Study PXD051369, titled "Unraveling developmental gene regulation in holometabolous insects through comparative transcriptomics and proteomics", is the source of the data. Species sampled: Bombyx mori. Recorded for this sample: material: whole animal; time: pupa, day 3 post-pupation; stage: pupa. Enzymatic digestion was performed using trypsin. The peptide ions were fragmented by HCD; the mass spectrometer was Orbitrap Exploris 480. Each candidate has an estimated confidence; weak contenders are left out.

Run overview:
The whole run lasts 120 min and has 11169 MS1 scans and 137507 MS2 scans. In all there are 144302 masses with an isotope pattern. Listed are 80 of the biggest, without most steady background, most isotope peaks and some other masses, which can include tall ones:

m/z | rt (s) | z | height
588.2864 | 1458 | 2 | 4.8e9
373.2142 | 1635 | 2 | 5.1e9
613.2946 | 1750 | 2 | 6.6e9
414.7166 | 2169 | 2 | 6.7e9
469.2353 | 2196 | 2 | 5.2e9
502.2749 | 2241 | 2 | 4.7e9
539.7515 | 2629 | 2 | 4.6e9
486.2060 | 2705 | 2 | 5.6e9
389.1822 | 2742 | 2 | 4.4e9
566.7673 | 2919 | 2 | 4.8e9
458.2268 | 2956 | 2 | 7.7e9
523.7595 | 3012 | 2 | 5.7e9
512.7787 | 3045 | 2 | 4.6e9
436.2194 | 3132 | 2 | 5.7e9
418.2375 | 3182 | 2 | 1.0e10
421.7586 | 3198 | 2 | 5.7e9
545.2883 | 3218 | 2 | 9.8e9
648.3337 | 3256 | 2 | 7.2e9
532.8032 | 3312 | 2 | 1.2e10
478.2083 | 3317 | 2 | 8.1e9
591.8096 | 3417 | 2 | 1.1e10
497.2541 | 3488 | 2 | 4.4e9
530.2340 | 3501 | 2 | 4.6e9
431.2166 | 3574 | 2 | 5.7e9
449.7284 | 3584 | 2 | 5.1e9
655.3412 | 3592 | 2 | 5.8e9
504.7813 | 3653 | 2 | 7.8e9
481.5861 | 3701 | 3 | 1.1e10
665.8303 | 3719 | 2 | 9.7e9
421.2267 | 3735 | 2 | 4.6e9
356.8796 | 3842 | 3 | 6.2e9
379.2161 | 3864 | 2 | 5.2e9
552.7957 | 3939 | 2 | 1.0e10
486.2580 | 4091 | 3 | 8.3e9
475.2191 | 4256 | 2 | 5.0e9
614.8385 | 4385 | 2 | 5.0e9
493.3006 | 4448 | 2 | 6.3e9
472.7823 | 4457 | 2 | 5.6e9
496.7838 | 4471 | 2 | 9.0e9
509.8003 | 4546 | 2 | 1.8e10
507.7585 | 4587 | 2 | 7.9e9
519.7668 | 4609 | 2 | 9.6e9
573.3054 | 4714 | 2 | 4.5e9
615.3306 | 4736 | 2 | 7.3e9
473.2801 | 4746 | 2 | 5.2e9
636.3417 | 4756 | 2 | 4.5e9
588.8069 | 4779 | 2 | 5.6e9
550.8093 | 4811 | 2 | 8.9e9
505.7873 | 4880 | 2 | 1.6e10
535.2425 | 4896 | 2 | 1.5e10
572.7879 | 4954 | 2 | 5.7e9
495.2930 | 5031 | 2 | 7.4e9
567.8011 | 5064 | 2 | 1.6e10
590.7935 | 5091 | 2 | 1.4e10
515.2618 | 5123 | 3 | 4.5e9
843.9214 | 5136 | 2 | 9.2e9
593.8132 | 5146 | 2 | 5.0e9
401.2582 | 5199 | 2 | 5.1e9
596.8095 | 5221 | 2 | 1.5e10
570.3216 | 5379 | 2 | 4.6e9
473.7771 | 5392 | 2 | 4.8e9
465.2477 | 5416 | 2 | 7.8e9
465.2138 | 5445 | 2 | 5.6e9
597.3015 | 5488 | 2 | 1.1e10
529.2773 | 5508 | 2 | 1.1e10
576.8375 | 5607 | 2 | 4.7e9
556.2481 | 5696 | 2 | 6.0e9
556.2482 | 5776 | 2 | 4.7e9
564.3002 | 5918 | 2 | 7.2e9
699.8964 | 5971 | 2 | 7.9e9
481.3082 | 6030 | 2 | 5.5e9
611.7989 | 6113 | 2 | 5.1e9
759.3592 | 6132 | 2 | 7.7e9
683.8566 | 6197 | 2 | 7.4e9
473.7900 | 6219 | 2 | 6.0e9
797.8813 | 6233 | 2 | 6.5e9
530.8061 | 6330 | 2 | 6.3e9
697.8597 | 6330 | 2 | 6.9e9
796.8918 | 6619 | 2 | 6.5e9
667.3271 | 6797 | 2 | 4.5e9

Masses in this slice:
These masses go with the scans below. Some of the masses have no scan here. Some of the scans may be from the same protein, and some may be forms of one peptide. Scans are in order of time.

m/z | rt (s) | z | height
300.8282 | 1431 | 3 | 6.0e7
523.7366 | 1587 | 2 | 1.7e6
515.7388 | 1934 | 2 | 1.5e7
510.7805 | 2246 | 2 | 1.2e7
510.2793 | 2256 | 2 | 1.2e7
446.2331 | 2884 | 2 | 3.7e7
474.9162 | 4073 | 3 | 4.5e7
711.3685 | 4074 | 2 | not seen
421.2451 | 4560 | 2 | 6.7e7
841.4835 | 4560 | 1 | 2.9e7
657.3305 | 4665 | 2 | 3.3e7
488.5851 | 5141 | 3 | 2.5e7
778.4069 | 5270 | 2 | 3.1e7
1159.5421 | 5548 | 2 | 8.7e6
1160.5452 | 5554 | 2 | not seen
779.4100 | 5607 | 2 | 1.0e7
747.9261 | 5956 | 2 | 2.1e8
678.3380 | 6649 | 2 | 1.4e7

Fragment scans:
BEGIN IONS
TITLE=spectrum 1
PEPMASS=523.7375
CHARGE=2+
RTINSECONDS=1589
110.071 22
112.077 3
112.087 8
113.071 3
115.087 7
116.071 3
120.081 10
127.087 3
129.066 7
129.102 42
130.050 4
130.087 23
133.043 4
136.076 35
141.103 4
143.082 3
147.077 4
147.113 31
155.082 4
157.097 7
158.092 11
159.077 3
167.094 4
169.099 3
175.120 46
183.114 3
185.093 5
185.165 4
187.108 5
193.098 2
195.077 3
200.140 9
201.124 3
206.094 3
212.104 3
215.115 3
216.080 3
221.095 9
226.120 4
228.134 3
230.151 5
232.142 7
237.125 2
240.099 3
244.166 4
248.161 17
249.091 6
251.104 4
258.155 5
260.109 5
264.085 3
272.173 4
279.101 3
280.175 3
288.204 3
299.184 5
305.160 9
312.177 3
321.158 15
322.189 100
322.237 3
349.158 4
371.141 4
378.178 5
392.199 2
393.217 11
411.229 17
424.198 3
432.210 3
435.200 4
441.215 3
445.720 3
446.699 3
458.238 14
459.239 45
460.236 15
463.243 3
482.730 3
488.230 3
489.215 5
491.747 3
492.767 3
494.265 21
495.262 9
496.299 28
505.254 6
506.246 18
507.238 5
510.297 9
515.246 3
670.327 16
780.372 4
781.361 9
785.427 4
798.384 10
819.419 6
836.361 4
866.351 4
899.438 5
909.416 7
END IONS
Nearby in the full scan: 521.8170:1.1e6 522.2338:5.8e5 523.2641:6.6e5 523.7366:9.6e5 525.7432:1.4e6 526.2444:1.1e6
Ion assignments:
- 147.113: y1
- 248.161: y2
- 411.229: y3
- 510.297: y4
- 670.327: y5
- 798.384: y6
- 899.438: y7
- 249.091: b2
- 129.102: y1-H2O
- 130.087: y1-NH3
- 230.151: y2-H2O
- 393.217: y3-H2O
- 780.372: y6-H2O
- 781.361: y6-NH3
- 441.215: y7-H2O++
- 185.093: b2-CH4SO
- 836.361: b7-CH4SO
- 221.095: a2
- 349.158: a3
- 489.215: int TQC[Carbamidomethyl]V
- 133.043: immonium C(cam)
- 136.076: immonium Y
Peptide call: M[Oxidation]TQC[Carbamidomethyl]VYTK
Certainty: 99%
Also possible: none in contention
Protein: Phosphoribosylformylglycinamidine synthase (A0A8R1WNH8)

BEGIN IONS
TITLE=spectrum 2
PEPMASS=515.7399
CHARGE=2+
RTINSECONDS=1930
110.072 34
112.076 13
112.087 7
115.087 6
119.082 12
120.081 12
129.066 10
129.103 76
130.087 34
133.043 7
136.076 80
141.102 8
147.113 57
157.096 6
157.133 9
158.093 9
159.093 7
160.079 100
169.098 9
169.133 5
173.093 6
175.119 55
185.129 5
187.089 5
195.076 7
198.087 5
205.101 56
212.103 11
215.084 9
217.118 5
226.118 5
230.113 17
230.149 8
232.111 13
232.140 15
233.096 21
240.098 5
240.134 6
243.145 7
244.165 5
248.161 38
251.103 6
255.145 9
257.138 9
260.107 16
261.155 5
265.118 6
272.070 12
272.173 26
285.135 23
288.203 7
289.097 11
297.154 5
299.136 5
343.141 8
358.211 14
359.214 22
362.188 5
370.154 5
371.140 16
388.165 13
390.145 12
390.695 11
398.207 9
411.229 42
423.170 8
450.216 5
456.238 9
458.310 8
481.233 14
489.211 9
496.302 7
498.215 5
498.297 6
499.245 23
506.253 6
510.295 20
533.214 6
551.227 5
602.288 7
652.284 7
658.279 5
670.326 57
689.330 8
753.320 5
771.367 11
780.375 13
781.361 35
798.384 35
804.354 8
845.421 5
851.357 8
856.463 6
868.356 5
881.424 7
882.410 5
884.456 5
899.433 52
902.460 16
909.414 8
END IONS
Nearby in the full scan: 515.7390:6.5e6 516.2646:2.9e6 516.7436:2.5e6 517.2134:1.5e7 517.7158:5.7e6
Relative to scan 1, this peptide measures about 16.00 Da lighter. Shared peaks include that scan's y1, y2, y3, y4, y5, y6 and y7. Moved by the same mass: that scan's b2 to 233.096.
Ion assignments:
- 147.113: y1
- 248.161: y2
- 411.229: y3
- 510.295: y4
- 670.326: y5
- 798.384: y6
- 899.433: y7
- 450.216: y7++
- 233.096: b2
- 129.103: y1-H2O
- 130.087: y1-NH3
- 230.149: y2-H2O
- 780.375: y6-H2O
- 781.361: y6-NH3
- 390.695: y6-H2O++
- 881.424: y7-H2O
- 882.410: y7-NH3
- 215.084: b2-H2O
- 343.141: b3-H2O
- 205.101: a2
- 388.165: int QC[Carbamidomethyl]V
- 390.145: int TQC[Carbamidomethyl]
- 423.170: int C[Carbamidomethyl]VY
- 489.211: int TQC[Carbamidomethyl]V
- 551.227: int QC[Carbamidomethyl]VY
- 133.043: immonium C(cam)
- 136.076: immonium Y
Peptide call: MTQC[Carbamidomethyl]VYTK
Certainty: 99%
Also possible: none in contention
Protein: Phosphoribosylformylglycinamidine synthase (A0A8R1WNH8)

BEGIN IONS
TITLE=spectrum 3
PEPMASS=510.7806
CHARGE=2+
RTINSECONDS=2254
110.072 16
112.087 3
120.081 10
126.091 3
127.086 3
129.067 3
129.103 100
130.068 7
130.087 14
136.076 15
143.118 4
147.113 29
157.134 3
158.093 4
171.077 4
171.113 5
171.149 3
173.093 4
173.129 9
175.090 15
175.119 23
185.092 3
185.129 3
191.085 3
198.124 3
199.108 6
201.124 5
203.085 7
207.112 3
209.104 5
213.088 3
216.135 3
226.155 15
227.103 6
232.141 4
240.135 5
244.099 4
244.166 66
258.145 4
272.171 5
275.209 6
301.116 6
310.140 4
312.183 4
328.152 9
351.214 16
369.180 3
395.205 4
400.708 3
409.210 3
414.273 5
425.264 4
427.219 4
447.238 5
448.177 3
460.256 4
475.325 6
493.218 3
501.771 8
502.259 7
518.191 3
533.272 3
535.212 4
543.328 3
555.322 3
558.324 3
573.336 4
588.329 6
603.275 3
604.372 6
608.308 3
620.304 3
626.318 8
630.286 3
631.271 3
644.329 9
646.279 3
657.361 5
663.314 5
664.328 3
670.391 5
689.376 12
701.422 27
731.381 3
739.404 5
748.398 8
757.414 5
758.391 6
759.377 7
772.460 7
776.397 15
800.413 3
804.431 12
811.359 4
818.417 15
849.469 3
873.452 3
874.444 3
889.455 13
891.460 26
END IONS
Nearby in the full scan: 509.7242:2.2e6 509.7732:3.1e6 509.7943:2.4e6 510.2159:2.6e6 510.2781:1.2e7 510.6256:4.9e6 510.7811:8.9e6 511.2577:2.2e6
Ion assignments:
- 147.113: y1
- 244.166: y2
- 414.273: y4
- 657.361: y6
- 804.431: y7
- 891.460: y8
- 216.135: b2
- 663.314: b6
- 776.397: b7
- 873.452: b8
- 129.103: y1-H2O
- 130.087: y1-NH3
- 226.155: y2-H2O
- 874.444: y8-NH3
- 198.124: b2-H2O
- 199.108: b2-NH3
- 646.279: b6-NH3
- 758.391: b7-H2O
- 759.377: b7-NH3
- 748.398: a7
- 501.771: precursor-NH3++
- 301.116: int NEG
- 120.081: immonium F
Peptide call: KSFNEGLPK via the M+1 peak
Certainty: 99%
Also possible: none in contention
Protein: Phosphoribosylformylglycinamidine synthase (A0A8R1WNH8)

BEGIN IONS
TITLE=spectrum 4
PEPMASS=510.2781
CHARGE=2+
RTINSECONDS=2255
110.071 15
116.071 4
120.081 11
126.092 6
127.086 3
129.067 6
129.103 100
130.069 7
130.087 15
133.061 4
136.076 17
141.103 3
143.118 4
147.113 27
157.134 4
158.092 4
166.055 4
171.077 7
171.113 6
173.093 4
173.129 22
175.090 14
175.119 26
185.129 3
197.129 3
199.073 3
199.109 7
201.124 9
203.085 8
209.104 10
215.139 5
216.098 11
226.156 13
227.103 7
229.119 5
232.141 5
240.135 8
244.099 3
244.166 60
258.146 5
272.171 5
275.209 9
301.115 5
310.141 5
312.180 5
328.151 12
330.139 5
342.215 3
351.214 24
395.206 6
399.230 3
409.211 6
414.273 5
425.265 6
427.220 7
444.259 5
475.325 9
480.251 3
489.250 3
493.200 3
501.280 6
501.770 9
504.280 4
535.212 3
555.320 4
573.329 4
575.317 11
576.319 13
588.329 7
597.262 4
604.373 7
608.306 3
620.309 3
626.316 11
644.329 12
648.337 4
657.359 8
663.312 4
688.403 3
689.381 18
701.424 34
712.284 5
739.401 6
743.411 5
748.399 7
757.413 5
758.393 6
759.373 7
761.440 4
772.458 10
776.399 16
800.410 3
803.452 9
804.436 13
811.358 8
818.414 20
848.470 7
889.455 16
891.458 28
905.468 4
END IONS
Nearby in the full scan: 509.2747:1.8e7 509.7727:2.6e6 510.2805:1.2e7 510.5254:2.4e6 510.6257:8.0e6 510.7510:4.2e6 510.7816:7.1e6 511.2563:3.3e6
Ion assignments:
- 147.113: y1
- 244.166: y2
- 414.273: y4
- 657.359: y6
- 804.436: y7
- 891.458: y8
- 663.312: b6
- 776.399: b7
- 129.103: y1-H2O
- 130.087: y1-NH3
- 226.156: y2-H2O
- 199.109: b2-NH3
- 758.393: b7-H2O
- 759.373: b7-NH3
- 748.399: a7
- 501.280: precursor-H2O++
- 501.770: precursor-NH3++
- 301.115: int NEG
- 120.081: immonium F
Peptide call: KSFNEGLPK
Certainty: 99%
Also possible: none in contention
Protein: Phosphoribosylformylglycinamidine synthase (A0A8R1WNH8)
Looks chimeric with: MAETYLHR/2 at m/z 510.75, with y1 175.119, b2 203.085, y2 312.180, y3 425.265, y4 588.329, y6 818.414, y7 889.455

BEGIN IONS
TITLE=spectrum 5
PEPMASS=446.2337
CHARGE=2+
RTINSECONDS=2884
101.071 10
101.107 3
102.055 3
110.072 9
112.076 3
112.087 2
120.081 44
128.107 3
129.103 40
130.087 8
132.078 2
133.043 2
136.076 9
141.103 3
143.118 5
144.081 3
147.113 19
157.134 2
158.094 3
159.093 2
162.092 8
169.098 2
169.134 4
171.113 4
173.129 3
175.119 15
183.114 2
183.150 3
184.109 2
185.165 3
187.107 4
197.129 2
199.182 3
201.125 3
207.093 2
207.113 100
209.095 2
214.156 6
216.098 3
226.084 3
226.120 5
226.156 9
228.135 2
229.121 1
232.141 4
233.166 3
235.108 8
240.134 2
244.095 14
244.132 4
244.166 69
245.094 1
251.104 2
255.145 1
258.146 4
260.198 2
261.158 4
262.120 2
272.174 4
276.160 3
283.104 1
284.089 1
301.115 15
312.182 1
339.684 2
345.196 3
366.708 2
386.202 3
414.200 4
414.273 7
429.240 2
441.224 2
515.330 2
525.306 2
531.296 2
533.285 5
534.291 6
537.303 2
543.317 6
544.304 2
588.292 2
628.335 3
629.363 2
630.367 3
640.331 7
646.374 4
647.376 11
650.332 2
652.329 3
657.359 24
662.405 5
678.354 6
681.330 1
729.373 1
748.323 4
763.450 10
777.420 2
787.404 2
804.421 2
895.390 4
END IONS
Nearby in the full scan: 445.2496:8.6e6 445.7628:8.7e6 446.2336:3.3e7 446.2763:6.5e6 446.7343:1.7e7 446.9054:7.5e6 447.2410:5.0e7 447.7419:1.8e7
Against scan 4, the neutral mass is about 128.09 Da lighter. Shared peaks include scan 4's y1, y2, y4, y6 and y7.
Ion assignments:
- 147.113: y1
- 244.166: y2
- 414.273: y4
- 543.317: y5
- 657.359: y6
- 804.421: y7
- 235.108: b2
- 129.103: y1-H2O
- 130.087: y1-NH3
- 226.156: y2-H2O
- 525.306: y5-H2O
- 640.331: y6-NH3
- 787.404: y7-NH3
- 207.113: a2
- 143.118: int GL-CO
- 171.113: int GL
- 216.098: int NE-CO
- 226.084: int NE-H2O
- 244.095: int NE
- 262.120: int FN
- 283.104: int NEG-H2O
- 301.115: int NEG
- 414.200: int NEGL
- 101.107: immonium K
- 102.055: immonium E
- 120.081: immonium F
Peptide call: SFNEGLPK
Certainty: 95%
Also possible: none in contention
Protein: Phosphoribosylformylglycinamidine synthase (A0A8R1WNH8)

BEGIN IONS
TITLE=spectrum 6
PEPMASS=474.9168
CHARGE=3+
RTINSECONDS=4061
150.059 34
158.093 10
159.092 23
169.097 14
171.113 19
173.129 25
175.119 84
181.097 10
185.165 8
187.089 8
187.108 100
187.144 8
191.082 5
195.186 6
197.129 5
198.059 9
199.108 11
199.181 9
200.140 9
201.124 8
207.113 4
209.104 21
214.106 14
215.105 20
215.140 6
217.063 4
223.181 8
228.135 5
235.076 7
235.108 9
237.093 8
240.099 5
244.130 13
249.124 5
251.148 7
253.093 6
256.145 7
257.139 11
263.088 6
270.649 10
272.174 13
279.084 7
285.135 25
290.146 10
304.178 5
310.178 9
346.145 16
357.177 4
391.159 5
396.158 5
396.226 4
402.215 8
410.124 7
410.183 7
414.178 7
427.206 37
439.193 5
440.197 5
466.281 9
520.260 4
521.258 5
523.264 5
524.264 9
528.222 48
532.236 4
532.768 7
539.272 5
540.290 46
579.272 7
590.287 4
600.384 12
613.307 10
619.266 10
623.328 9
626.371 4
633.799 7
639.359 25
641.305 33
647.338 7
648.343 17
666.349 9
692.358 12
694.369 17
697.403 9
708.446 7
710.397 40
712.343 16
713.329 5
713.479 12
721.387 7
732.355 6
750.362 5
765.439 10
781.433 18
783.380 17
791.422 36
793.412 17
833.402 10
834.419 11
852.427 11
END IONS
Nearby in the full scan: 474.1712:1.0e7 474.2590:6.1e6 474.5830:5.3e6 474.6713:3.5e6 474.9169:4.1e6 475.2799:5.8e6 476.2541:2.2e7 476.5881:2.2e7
Ion assignments:
- 175.119: y1
- 290.146: y2
- 427.206: y3
- 214.106: y3++
- 540.290: y4
- 270.649: y4++
- 639.359: y5
- 710.397: y6
- 781.433: y7
- 285.135: b2
- 414.178: b3
- 528.222: b4
- 641.305: b5
- 712.343: b6
- 783.380: b7
- 158.093: y1-NH3
- 410.183: y3-NH3
- 523.264: y4-NH3
- 257.139: a2
- 613.307: a5
- 357.177: int ENL
- 391.159: int FEN
- 524.264: y4-NH3 isotope
Peptide call: HFENLAAVLHDR via the M+1 peak
Certainty: 99%
Also possible: none in contention
Protein: Phosphoribosylformylglycinamidine synthase (A0A8R1WNH8)

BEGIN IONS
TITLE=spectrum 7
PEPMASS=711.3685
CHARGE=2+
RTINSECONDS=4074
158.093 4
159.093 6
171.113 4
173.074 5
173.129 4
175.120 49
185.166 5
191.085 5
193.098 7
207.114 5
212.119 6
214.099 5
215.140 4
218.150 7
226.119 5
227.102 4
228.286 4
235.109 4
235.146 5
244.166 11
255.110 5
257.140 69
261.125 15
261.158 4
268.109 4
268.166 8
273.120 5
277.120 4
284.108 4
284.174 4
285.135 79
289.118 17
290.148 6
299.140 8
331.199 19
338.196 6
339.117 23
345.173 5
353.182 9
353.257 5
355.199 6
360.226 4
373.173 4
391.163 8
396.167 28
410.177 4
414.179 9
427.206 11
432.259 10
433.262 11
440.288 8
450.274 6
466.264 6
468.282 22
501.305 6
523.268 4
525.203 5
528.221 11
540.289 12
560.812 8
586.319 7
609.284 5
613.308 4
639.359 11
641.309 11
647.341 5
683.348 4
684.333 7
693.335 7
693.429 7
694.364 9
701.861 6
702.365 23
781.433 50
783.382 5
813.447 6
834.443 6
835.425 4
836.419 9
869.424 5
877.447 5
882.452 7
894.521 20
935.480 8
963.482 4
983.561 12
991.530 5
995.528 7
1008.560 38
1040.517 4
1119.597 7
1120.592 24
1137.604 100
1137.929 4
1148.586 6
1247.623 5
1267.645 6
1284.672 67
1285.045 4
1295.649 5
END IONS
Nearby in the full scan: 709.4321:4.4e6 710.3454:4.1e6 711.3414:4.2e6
Ion assignments:
- 175.120: y1
- 290.148: y2
- 427.206: y3
- 540.289: y4
- 639.359: y5
- 781.433: y7
- 894.521: y8
- 1008.560: y9
- 1137.604: y10
- 1284.672: y11
- 285.135: b2
- 414.179: b3
- 528.221: b4
- 641.309: b5
- 783.382: b7
- 882.452: b8
- 995.528: b9
- 1247.623: b11
- 158.093: y1-NH3
- 273.120: y2-NH3
- 410.177: y3-NH3
- 523.268: y4-NH3
- 991.530: y9-NH3
- 1119.597: y10-H2O
- 1267.645: y11-NH3
- 396.167: b3-H2O
- 257.140: a2
- 613.308: a5
- 702.365: precursor-H2O++
- 171.113: int AV
- 277.120: int FE
- 391.163: int FEN
Peptide call: HFENLAAVLHDR
Certainty: 99%
Also possible: none in contention
Protein: Phosphoribosylformylglycinamidine synthase (A0A8R1WNH8)

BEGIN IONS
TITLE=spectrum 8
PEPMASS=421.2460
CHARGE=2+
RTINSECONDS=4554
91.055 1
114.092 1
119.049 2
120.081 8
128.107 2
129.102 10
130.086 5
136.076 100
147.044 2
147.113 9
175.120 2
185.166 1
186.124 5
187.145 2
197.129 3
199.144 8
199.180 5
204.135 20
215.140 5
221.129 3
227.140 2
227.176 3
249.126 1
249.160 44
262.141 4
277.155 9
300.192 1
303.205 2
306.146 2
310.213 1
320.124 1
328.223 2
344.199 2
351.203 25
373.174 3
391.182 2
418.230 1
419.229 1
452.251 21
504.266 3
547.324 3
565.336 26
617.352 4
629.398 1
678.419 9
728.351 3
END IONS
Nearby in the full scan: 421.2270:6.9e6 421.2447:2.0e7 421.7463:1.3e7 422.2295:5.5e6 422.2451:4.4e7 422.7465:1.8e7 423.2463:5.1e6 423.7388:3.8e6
Ion assignments:
- 147.113: y1
- 204.135: y2
- 351.203: y3
- 452.251: y4
- 565.336: y5
- 678.419: y6
- 277.155: b2
- 129.102: y1-H2O
- 130.086: y1-NH3
- 186.124: y2-H2O
- 547.324: y5-H2O
- 249.160: a2
- 187.145: int IT-CO
- 197.129: int IT-H2O
- 199.180: int LI-CO
- 215.140: int IT
- 221.129: int TF-CO
- 227.176: int LI
- 249.126: int TF
- 306.146: int TFG
- 310.213: int LIT-H2O
- 328.223: int LIT
- 419.229: int ITFG
- 120.081: immonium F
- 136.076: immonium Y
Peptide call: YLITFGK
Certainty: 99%
Also possible: none in contention
Protein: Phosphoribosylformylglycinamidine synthase (A0A8R1WNH8)

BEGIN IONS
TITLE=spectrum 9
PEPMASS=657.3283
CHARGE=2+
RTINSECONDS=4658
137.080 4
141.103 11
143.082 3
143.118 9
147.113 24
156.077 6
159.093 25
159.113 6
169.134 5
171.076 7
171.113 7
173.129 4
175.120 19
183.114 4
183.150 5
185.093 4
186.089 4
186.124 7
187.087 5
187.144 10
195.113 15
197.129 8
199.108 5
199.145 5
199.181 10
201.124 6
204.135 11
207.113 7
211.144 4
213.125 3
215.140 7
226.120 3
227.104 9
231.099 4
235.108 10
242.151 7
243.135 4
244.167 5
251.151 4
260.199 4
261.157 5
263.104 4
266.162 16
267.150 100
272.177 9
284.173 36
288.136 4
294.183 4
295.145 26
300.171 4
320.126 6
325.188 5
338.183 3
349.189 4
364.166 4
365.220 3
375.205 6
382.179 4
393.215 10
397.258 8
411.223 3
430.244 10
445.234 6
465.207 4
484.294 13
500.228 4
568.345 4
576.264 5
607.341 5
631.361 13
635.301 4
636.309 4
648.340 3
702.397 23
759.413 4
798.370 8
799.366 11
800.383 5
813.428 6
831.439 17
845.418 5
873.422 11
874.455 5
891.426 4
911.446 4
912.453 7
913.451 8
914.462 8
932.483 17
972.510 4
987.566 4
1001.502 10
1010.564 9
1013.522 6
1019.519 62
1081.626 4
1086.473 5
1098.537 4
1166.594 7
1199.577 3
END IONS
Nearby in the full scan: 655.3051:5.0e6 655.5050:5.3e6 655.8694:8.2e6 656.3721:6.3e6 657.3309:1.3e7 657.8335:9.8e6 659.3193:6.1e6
Ion assignments:
- 147.113: y1
- 284.173: y2
- 397.258: y3
- 484.294: y4
- 631.361: y5
- 702.397: y6
- 831.439: y7
- 932.483: y8
- 1019.519: y9
- 1166.594: y10
- 295.145: b2
- 382.179: b3
- 266.162: y2-H2O
- 813.428: y7-H2O
- 1001.502: y9-H2O
- 364.166: b3-H2O
- 267.150: a2
- 173.129: int SL-CO
- 183.114: int SL-H2O
- 201.124: int SL
- 207.113: int FS-CO
- 231.099: int TE
- 235.108: int FS
- 251.151: int LH
- 338.183: int SLH
Peptide call: FFSTEAFSLHK
Certainty: 99%
Also possible: none in contention
Protein: Phosphoribosylformylglycinamidine synthase (A0A8R1WNH8)

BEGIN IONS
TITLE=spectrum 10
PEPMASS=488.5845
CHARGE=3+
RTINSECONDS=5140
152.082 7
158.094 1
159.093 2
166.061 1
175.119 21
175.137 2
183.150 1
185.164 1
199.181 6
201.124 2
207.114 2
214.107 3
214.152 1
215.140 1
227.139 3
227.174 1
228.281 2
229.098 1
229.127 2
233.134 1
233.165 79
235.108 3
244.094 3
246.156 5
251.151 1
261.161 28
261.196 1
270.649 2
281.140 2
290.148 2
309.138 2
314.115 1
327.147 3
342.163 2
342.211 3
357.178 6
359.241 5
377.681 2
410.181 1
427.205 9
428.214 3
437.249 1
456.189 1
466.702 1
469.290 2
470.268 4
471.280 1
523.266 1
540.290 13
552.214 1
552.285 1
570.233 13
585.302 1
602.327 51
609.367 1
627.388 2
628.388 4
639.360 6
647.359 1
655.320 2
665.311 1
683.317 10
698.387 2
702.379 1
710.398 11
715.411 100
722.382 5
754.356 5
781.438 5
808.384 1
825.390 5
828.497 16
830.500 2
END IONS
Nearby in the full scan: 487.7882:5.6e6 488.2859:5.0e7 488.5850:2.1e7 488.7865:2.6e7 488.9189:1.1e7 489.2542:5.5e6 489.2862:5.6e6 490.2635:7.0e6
Compared with scan 7, the neutral mass is about 42.01 Da heavier. Recurring here: scan 7's y1, y2, y3, y4, y5 and y7. Shifted by that mass: that scan's b2 to 327.147, b3 to 456.189, b4 to 570.233, b5 to 683.317, b7 to 825.390.
Ion assignments:
- 175.119: y1
- 290.148: y2
- 427.205: y3
- 214.107: y3++
- 540.290: y4
- 270.649: y4++
- 639.360: y5
- 710.398: y6
- 781.438: y7
- 327.147: b2
- 456.189: b3
- 570.233: b4
- 683.317: b5
- 342.163: b5++
- 754.356: b6
- 377.681: b6++
- 825.390: b7
- 158.094: y1-NH3
- 410.181: y3-NH3
- 523.266: y4-NH3
- 309.138: b2-H2O
- 665.311: b5-H2O
- 152.082: a1
- 655.320: a5
- 357.178: int ENL
- 428.214: int ENLA
Peptide call: [Acetyl]-HFENLAAVLHDR
Certainty: 75%
Also possible: none in contention
Protein: Phosphoribosylformylglycinamidine synthase (A0A8R1WNH8), if the peptide is right

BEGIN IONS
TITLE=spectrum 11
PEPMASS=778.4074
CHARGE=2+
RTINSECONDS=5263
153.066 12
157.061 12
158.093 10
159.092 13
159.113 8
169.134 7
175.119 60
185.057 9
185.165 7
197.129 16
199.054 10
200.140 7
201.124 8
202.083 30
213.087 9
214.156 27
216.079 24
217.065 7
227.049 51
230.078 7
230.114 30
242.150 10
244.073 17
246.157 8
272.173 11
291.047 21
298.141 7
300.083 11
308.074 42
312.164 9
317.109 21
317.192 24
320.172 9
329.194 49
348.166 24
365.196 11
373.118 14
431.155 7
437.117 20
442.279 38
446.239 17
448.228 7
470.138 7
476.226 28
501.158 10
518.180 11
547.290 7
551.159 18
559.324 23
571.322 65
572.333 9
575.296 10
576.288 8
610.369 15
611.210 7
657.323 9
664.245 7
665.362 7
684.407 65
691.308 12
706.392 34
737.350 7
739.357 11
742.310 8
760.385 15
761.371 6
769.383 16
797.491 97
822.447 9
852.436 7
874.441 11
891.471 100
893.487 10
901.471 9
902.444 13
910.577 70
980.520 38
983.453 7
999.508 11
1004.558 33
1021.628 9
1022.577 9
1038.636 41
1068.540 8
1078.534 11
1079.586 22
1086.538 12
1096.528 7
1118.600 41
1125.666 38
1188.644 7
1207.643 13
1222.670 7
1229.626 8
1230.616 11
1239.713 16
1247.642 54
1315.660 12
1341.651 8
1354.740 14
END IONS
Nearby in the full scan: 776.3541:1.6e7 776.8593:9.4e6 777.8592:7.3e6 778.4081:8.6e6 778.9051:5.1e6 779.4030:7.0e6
Ion assignments:
- 175.119: y1
- 272.173: y2
- 329.194: y3
- 442.279: y4
- 571.322: y5
- 684.407: y6
- 797.491: y7
- 910.577: y8
- 1038.636: y9
- 1125.666: y10
- 1239.713: y11
- 1354.740: y12
- 202.083: b2
- 317.109: b3
- 431.155: b4
- 518.180: b5
- 158.093: y1-NH3
- 312.164: y3-NH3
- 185.057: b2-NH3
- 300.083: b3-NH3
- 501.158: b5-NH3
- 742.310: b7-NH3
- 1096.528: b10-H2O
Peptide call: SNDNSQLLIEIGPR
Certainty: 99%
Also possible: none in contention
Protein: Phosphoribosylformylglycinamidine synthase (A0A8R1WNH8)

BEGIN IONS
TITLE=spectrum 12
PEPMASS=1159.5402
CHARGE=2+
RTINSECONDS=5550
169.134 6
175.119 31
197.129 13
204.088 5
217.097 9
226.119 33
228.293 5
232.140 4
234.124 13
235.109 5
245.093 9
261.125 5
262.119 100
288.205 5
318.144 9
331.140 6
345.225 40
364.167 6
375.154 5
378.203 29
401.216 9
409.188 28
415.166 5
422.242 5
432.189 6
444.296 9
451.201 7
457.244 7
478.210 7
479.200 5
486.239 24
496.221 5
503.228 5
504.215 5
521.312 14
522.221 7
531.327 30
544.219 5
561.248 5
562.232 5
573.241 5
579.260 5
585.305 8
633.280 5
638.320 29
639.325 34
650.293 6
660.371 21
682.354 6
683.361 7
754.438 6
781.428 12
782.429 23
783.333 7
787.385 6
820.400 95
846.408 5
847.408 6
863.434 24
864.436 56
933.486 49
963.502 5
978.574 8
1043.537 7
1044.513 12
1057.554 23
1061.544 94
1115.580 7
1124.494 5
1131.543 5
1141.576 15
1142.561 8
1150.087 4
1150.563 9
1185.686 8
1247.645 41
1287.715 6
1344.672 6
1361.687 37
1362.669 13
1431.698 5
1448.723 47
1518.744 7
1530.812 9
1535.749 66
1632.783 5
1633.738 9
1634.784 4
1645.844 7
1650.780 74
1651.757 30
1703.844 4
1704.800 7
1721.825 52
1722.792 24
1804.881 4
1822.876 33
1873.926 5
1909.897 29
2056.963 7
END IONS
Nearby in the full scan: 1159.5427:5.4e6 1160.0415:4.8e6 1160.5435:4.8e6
Ion assignments:
- 175.119: y1
- 288.205: y2
- 345.225: y3
- 444.296: y4
- 531.327: y5
- 660.371: y6
- 820.400: y7
- 933.486: y8
- 1061.544: y9
- 1247.645: y11
- 1361.687: y12
- 1448.723: y13
- 1535.749: y14
- 1650.780: y15
- 1721.825: y16
- 1822.876: y17
- 1909.897: y18
- 2056.963: y19
- 262.119: b2
- 409.188: b3
- 496.221: b4
- 783.333: b7
- 1043.537: y9-H2O
- 1044.513: y9-NH3
- 1344.672: y12-NH3
- 1431.698: y13-NH3
- 1632.783: y15-H2O
- 1704.800: y16-NH3
- 245.093: b2-NH3
- 478.210: b4-H2O
- 579.260: b5-H2O
- 650.293: b6-H2O
- 234.124: a2
- 217.097: int FS-H2O
- 235.109: int FS
- 375.154: int STAD
Peptide call: FNFSTADSSNSVQIC[Carbamidomethyl]ESVGLR
Certainty: 99%
Also possible: none in contention
Protein: Phosphoribosylformylglycinamidine synthase (A0A8R1WNH8)

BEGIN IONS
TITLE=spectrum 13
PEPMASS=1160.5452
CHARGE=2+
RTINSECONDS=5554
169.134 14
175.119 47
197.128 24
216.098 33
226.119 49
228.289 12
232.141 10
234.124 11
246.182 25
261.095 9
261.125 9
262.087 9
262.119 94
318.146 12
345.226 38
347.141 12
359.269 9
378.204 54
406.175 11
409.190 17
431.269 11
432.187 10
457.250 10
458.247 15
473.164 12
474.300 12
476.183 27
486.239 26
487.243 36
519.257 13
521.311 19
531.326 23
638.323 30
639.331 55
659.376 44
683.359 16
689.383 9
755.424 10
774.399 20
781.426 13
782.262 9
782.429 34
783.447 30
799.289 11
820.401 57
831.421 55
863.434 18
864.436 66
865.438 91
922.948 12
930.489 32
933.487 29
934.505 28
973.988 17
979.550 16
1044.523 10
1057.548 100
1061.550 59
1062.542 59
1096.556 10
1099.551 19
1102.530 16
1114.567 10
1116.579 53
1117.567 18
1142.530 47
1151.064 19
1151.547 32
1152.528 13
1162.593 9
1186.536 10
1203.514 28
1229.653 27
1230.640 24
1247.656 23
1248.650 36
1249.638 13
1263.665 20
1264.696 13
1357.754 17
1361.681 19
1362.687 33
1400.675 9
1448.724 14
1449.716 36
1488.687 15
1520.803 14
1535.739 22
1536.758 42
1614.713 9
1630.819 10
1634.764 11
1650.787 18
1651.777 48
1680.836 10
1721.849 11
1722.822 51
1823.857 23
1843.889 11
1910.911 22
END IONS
Ion assignments:
- 175.119: y1
- 345.226: y3
- 531.326: y5
- 820.401: y7
- 933.487: y8
- 1061.550: y9
- 1247.656: y11
- 1361.681: y12
- 1448.724: y13
- 1535.739: y14
- 1650.787: y15
- 262.119: b2
- 409.190: b3
- 1044.523: y9-NH3
- 1229.653: y11-H2O
- 234.124: a2
- 476.183: int C[Carbamidomethyl]ESV
- 1248.650: y11 isotope
- 1362.687: y12 isotope
- 1449.716: y13 isotope
- 1651.777: y15 isotope
Peptide call: FNFSTADSSNSVQIC[Carbamidomethyl]ESVGLR via the M+2 peak
Certainty: 55%
Also possible: FNFSTADSSN[Deamidated]SVQIC[Carbamidomethyl]ESVGLR via the M+1 peak - 40%
The 1 Da shift has two readings: isotope or deamidation.
Protein: Phosphoribosylformylglycinamidine synthase (A0A8R1WNH8)

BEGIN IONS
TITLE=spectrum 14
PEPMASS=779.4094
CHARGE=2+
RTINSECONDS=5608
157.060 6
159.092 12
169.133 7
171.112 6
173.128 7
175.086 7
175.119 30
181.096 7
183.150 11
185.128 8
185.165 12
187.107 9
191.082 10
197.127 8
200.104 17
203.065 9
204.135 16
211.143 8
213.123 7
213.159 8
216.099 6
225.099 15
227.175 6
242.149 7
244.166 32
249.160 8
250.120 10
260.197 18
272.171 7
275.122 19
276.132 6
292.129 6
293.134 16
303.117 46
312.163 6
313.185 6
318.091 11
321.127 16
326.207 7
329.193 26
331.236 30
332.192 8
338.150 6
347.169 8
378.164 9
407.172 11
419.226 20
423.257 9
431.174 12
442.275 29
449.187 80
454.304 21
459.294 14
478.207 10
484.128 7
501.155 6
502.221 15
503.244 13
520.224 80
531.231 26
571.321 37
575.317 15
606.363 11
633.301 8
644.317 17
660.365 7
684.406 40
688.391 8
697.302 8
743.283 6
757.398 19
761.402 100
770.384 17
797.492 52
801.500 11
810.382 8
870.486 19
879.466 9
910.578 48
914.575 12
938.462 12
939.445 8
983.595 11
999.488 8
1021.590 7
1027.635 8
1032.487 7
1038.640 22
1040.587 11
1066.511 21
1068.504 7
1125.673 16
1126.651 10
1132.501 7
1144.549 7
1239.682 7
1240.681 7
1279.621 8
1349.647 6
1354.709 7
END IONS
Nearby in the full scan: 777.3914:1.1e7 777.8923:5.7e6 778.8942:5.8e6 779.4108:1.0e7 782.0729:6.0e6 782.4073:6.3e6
Ion assignments:
- 175.119: y1
- 272.171: y2
- 329.193: y3
- 442.275: y4
- 571.321: y5
- 684.406: y6
- 797.492: y7
- 910.578: y8
- 1038.640: y9
- 1125.673: y10
- 1239.682: y11
- 1354.709: y12
- 203.065: b2
- 318.091: b3
- 312.163: y3-NH3
- 1021.590: y9-NH3
- 501.155: b5-H2O
- 743.283: b7-NH3
- 770.384: precursor-NH3++
- 1240.681: y11 isotope
Peptide call: SN[Deamidated]DNSQLLIEIGPR via the M+1 peak
Certainty: 90%
Also possible: none in contention
Protein: Phosphoribosylformylglycinamidine synthase (A0A8R1WNH8)

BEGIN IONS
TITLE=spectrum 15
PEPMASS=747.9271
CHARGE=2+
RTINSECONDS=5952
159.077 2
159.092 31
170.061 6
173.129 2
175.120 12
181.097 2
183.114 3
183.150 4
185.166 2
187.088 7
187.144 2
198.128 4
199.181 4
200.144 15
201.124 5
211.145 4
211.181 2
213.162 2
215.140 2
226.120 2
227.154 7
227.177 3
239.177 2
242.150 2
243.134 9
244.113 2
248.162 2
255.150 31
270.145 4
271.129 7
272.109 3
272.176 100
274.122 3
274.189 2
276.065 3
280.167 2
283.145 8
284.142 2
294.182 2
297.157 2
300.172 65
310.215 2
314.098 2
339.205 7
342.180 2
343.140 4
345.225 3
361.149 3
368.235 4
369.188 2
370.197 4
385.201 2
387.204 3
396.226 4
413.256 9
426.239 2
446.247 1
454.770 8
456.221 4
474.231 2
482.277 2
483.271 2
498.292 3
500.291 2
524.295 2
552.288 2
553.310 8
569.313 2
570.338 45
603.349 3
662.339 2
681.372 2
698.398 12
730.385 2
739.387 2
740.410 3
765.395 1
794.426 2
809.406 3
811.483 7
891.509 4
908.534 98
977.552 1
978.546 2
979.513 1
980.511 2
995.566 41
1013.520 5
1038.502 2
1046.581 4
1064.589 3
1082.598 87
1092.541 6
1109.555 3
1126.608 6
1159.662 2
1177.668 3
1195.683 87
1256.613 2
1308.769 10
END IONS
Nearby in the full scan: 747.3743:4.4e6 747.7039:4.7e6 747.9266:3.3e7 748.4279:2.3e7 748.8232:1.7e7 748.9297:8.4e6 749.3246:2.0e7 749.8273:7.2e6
Ion assignments:
- 175.120: y1
- 274.189: y2
- 345.225: y3
- 570.338: y5
- 698.398: y6
- 811.483: y7
- 908.534: y8
- 454.770: y8++
- 995.566: y9
- 498.292: y9++
- 1082.598: y10
- 1195.683: y11
- 1308.769: y12
- 300.172: b2
- 413.256: b3
- 500.291: b4
- 553.310: y5-NH3
- 681.372: y6-NH3
- 891.509: y8-NH3
- 977.552: y9-H2O
- 978.546: y9-NH3
- 1064.589: y10-H2O
- 1177.668: y11-H2O
- 482.277: b4-H2O
- 569.313: b5-H2O
- 272.176: a2
- 173.129: int LS-CO
- 183.114: int LS-H2O
- 183.150: int PL-CO
- 199.181: int LL-CO
- 201.124: int LS
- 211.145: int PL
- 226.120: int QP
- 227.177: int LL
- 242.150: int LQ
- 297.157: int PQA
- 339.205: int PLQ
- 396.226: int PQAV
- 426.239: int SPLQ
- 159.092: immonium W
Peptide call: WLLSSPLQPQAVR
Certainty: 99%
Also possible: none in contention
Protein: Phosphoribosylformylglycinamidine synthase (A0A8R1WNH8)

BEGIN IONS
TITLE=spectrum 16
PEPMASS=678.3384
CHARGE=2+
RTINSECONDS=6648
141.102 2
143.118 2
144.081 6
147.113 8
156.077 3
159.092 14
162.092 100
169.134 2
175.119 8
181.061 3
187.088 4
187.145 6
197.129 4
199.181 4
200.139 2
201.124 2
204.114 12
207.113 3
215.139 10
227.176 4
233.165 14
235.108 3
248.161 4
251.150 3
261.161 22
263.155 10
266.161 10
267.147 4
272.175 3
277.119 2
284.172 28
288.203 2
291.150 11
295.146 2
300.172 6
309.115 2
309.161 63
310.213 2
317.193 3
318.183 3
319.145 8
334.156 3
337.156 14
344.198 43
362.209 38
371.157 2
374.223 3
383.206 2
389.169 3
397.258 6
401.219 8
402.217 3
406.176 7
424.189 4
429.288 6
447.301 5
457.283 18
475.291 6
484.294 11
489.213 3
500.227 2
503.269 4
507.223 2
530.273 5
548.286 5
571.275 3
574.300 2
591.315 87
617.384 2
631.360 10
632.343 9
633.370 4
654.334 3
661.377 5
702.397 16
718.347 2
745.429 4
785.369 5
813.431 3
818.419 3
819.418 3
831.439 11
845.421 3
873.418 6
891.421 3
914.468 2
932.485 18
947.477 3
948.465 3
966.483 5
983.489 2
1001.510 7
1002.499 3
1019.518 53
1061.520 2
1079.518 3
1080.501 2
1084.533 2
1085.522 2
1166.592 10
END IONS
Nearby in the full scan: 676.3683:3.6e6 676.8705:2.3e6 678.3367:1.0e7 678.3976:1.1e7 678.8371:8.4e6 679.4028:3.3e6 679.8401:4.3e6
Against scan 9, this peptide measures about 42.02 Da heavier. Recurring here: scan 9's y3, y4, y5, y6, y7, y8, y9 and y10. Shifted by that mass: that scan's b2 to 337.156, b3 to 424.189.
Ion assignments:
- 147.113: y1
- 284.172: y2
- 397.258: y3
- 484.294: y4
- 631.360: y5
- 702.397: y6
- 831.439: y7
- 932.485: y8
- 1019.518: y9
- 1166.592: y10
- 337.156: b2
- 424.189: b3
- 266.161: y2-H2O
- 267.147: y2-NH3
- 813.431: y7-H2O
- 914.468: y8-H2O
- 1001.510: y9-H2O
- 1002.499: y9-NH3
- 319.145: b2-H2O
- 406.176: b3-H2O
- 507.223: b4-H2O
- 162.092: a1
- 309.161: a2
- 201.124: int SL
- 207.113: int FS-CO
- 235.108: int FS
- 251.150: int LH
- 389.169: int STEA
Peptide call: [Acetyl]-FFSTEAFSLHK
Certainty: 80%
Also possible: none in contention
Protein: Phosphoribosylformylglycinamidine synthase (A0A8R1WNH8), if the peptide is right

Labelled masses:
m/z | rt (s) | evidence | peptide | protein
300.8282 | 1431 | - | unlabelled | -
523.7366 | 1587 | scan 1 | M[Oxidation]TQC[Carbamidomethyl]VYTK | Phosphoribosylformylglycinamidine synthase (A0A8R1WNH8)
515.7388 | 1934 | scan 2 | MTQC[Carbamidomethyl]VYTK | Phosphoribosylformylglycinamidine synthase (A0A8R1WNH8)
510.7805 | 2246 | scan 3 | KSFNEGLPK via the M+1 peak | Phosphoribosylformylglycinamidine synthase (A0A8R1WNH8)
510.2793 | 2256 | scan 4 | KSFNEGLPK | Phosphoribosylformylglycinamidine synthase (A0A8R1WNH8)
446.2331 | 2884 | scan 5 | SFNEGLPK | Phosphoribosylformylglycinamidine synthase (A0A8R1WNH8)
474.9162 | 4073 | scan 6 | HFENLAAVLHDR via the M+1 peak | Phosphoribosylformylglycinamidine synthase (A0A8R1WNH8)
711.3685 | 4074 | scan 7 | HFENLAAVLHDR | Phosphoribosylformylglycinamidine synthase (A0A8R1WNH8)
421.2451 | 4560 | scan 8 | YLITFGK | Phosphoribosylformylglycinamidine synthase (A0A8R1WNH8)
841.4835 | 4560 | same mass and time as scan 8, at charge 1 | YLITFGK | Phosphoribosylformylglycinamidine synthase (A0A8R1WNH8)
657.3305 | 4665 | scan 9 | FFSTEAFSLHK | Phosphoribosylformylglycinamidine synthase (A0A8R1WNH8)
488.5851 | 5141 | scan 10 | [Acetyl]-HFENLAAVLHDR (uncertain) | Phosphoribosylformylglycinamidine synthase (A0A8R1WNH8), if the peptide is right
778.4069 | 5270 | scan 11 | SNDNSQLLIEIGPR | Phosphoribosylformylglycinamidine synthase (A0A8R1WNH8)
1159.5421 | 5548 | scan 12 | FNFSTADSSNSVQIC[Carbamidomethyl]ESVGLR | Phosphoribosylformylglycinamidine synthase (A0A8R1WNH8)
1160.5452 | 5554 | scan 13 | FNFSTADSSNSVQIC[Carbamidomethyl]ESVGLR via the M+2 peak (uncertain) | Phosphoribosylformylglycinamidine synthase (A0A8R1WNH8)
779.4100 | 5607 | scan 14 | SN[Deamidated]DNSQLLIEIGPR via the M+1 peak | Phosphoribosylformylglycinamidine synthase (A0A8R1WNH8)
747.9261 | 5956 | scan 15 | WLLSSPLQPQAVR | Phosphoribosylformylglycinamidine synthase (A0A8R1WNH8)
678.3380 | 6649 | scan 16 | [Acetyl]-FFSTEAFSLHK (uncertain) | Phosphoribosylformylglycinamidine synthase (A0A8R1WNH8), if the peptide is right

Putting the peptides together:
- Scans 1, 2, 3, 4, 5, 6, 7, 8, 9, 11, 12, 13, 14 and 15: 9 peptides of Phosphoribosylformylglycinamidine synthase (A0A8R1WNH8). These scans cover residues 6-16, 61-73, 80-114, 125-131, 139-158 and 164-172 of its 1340 residues. Scans 10 and 16 may belong here too.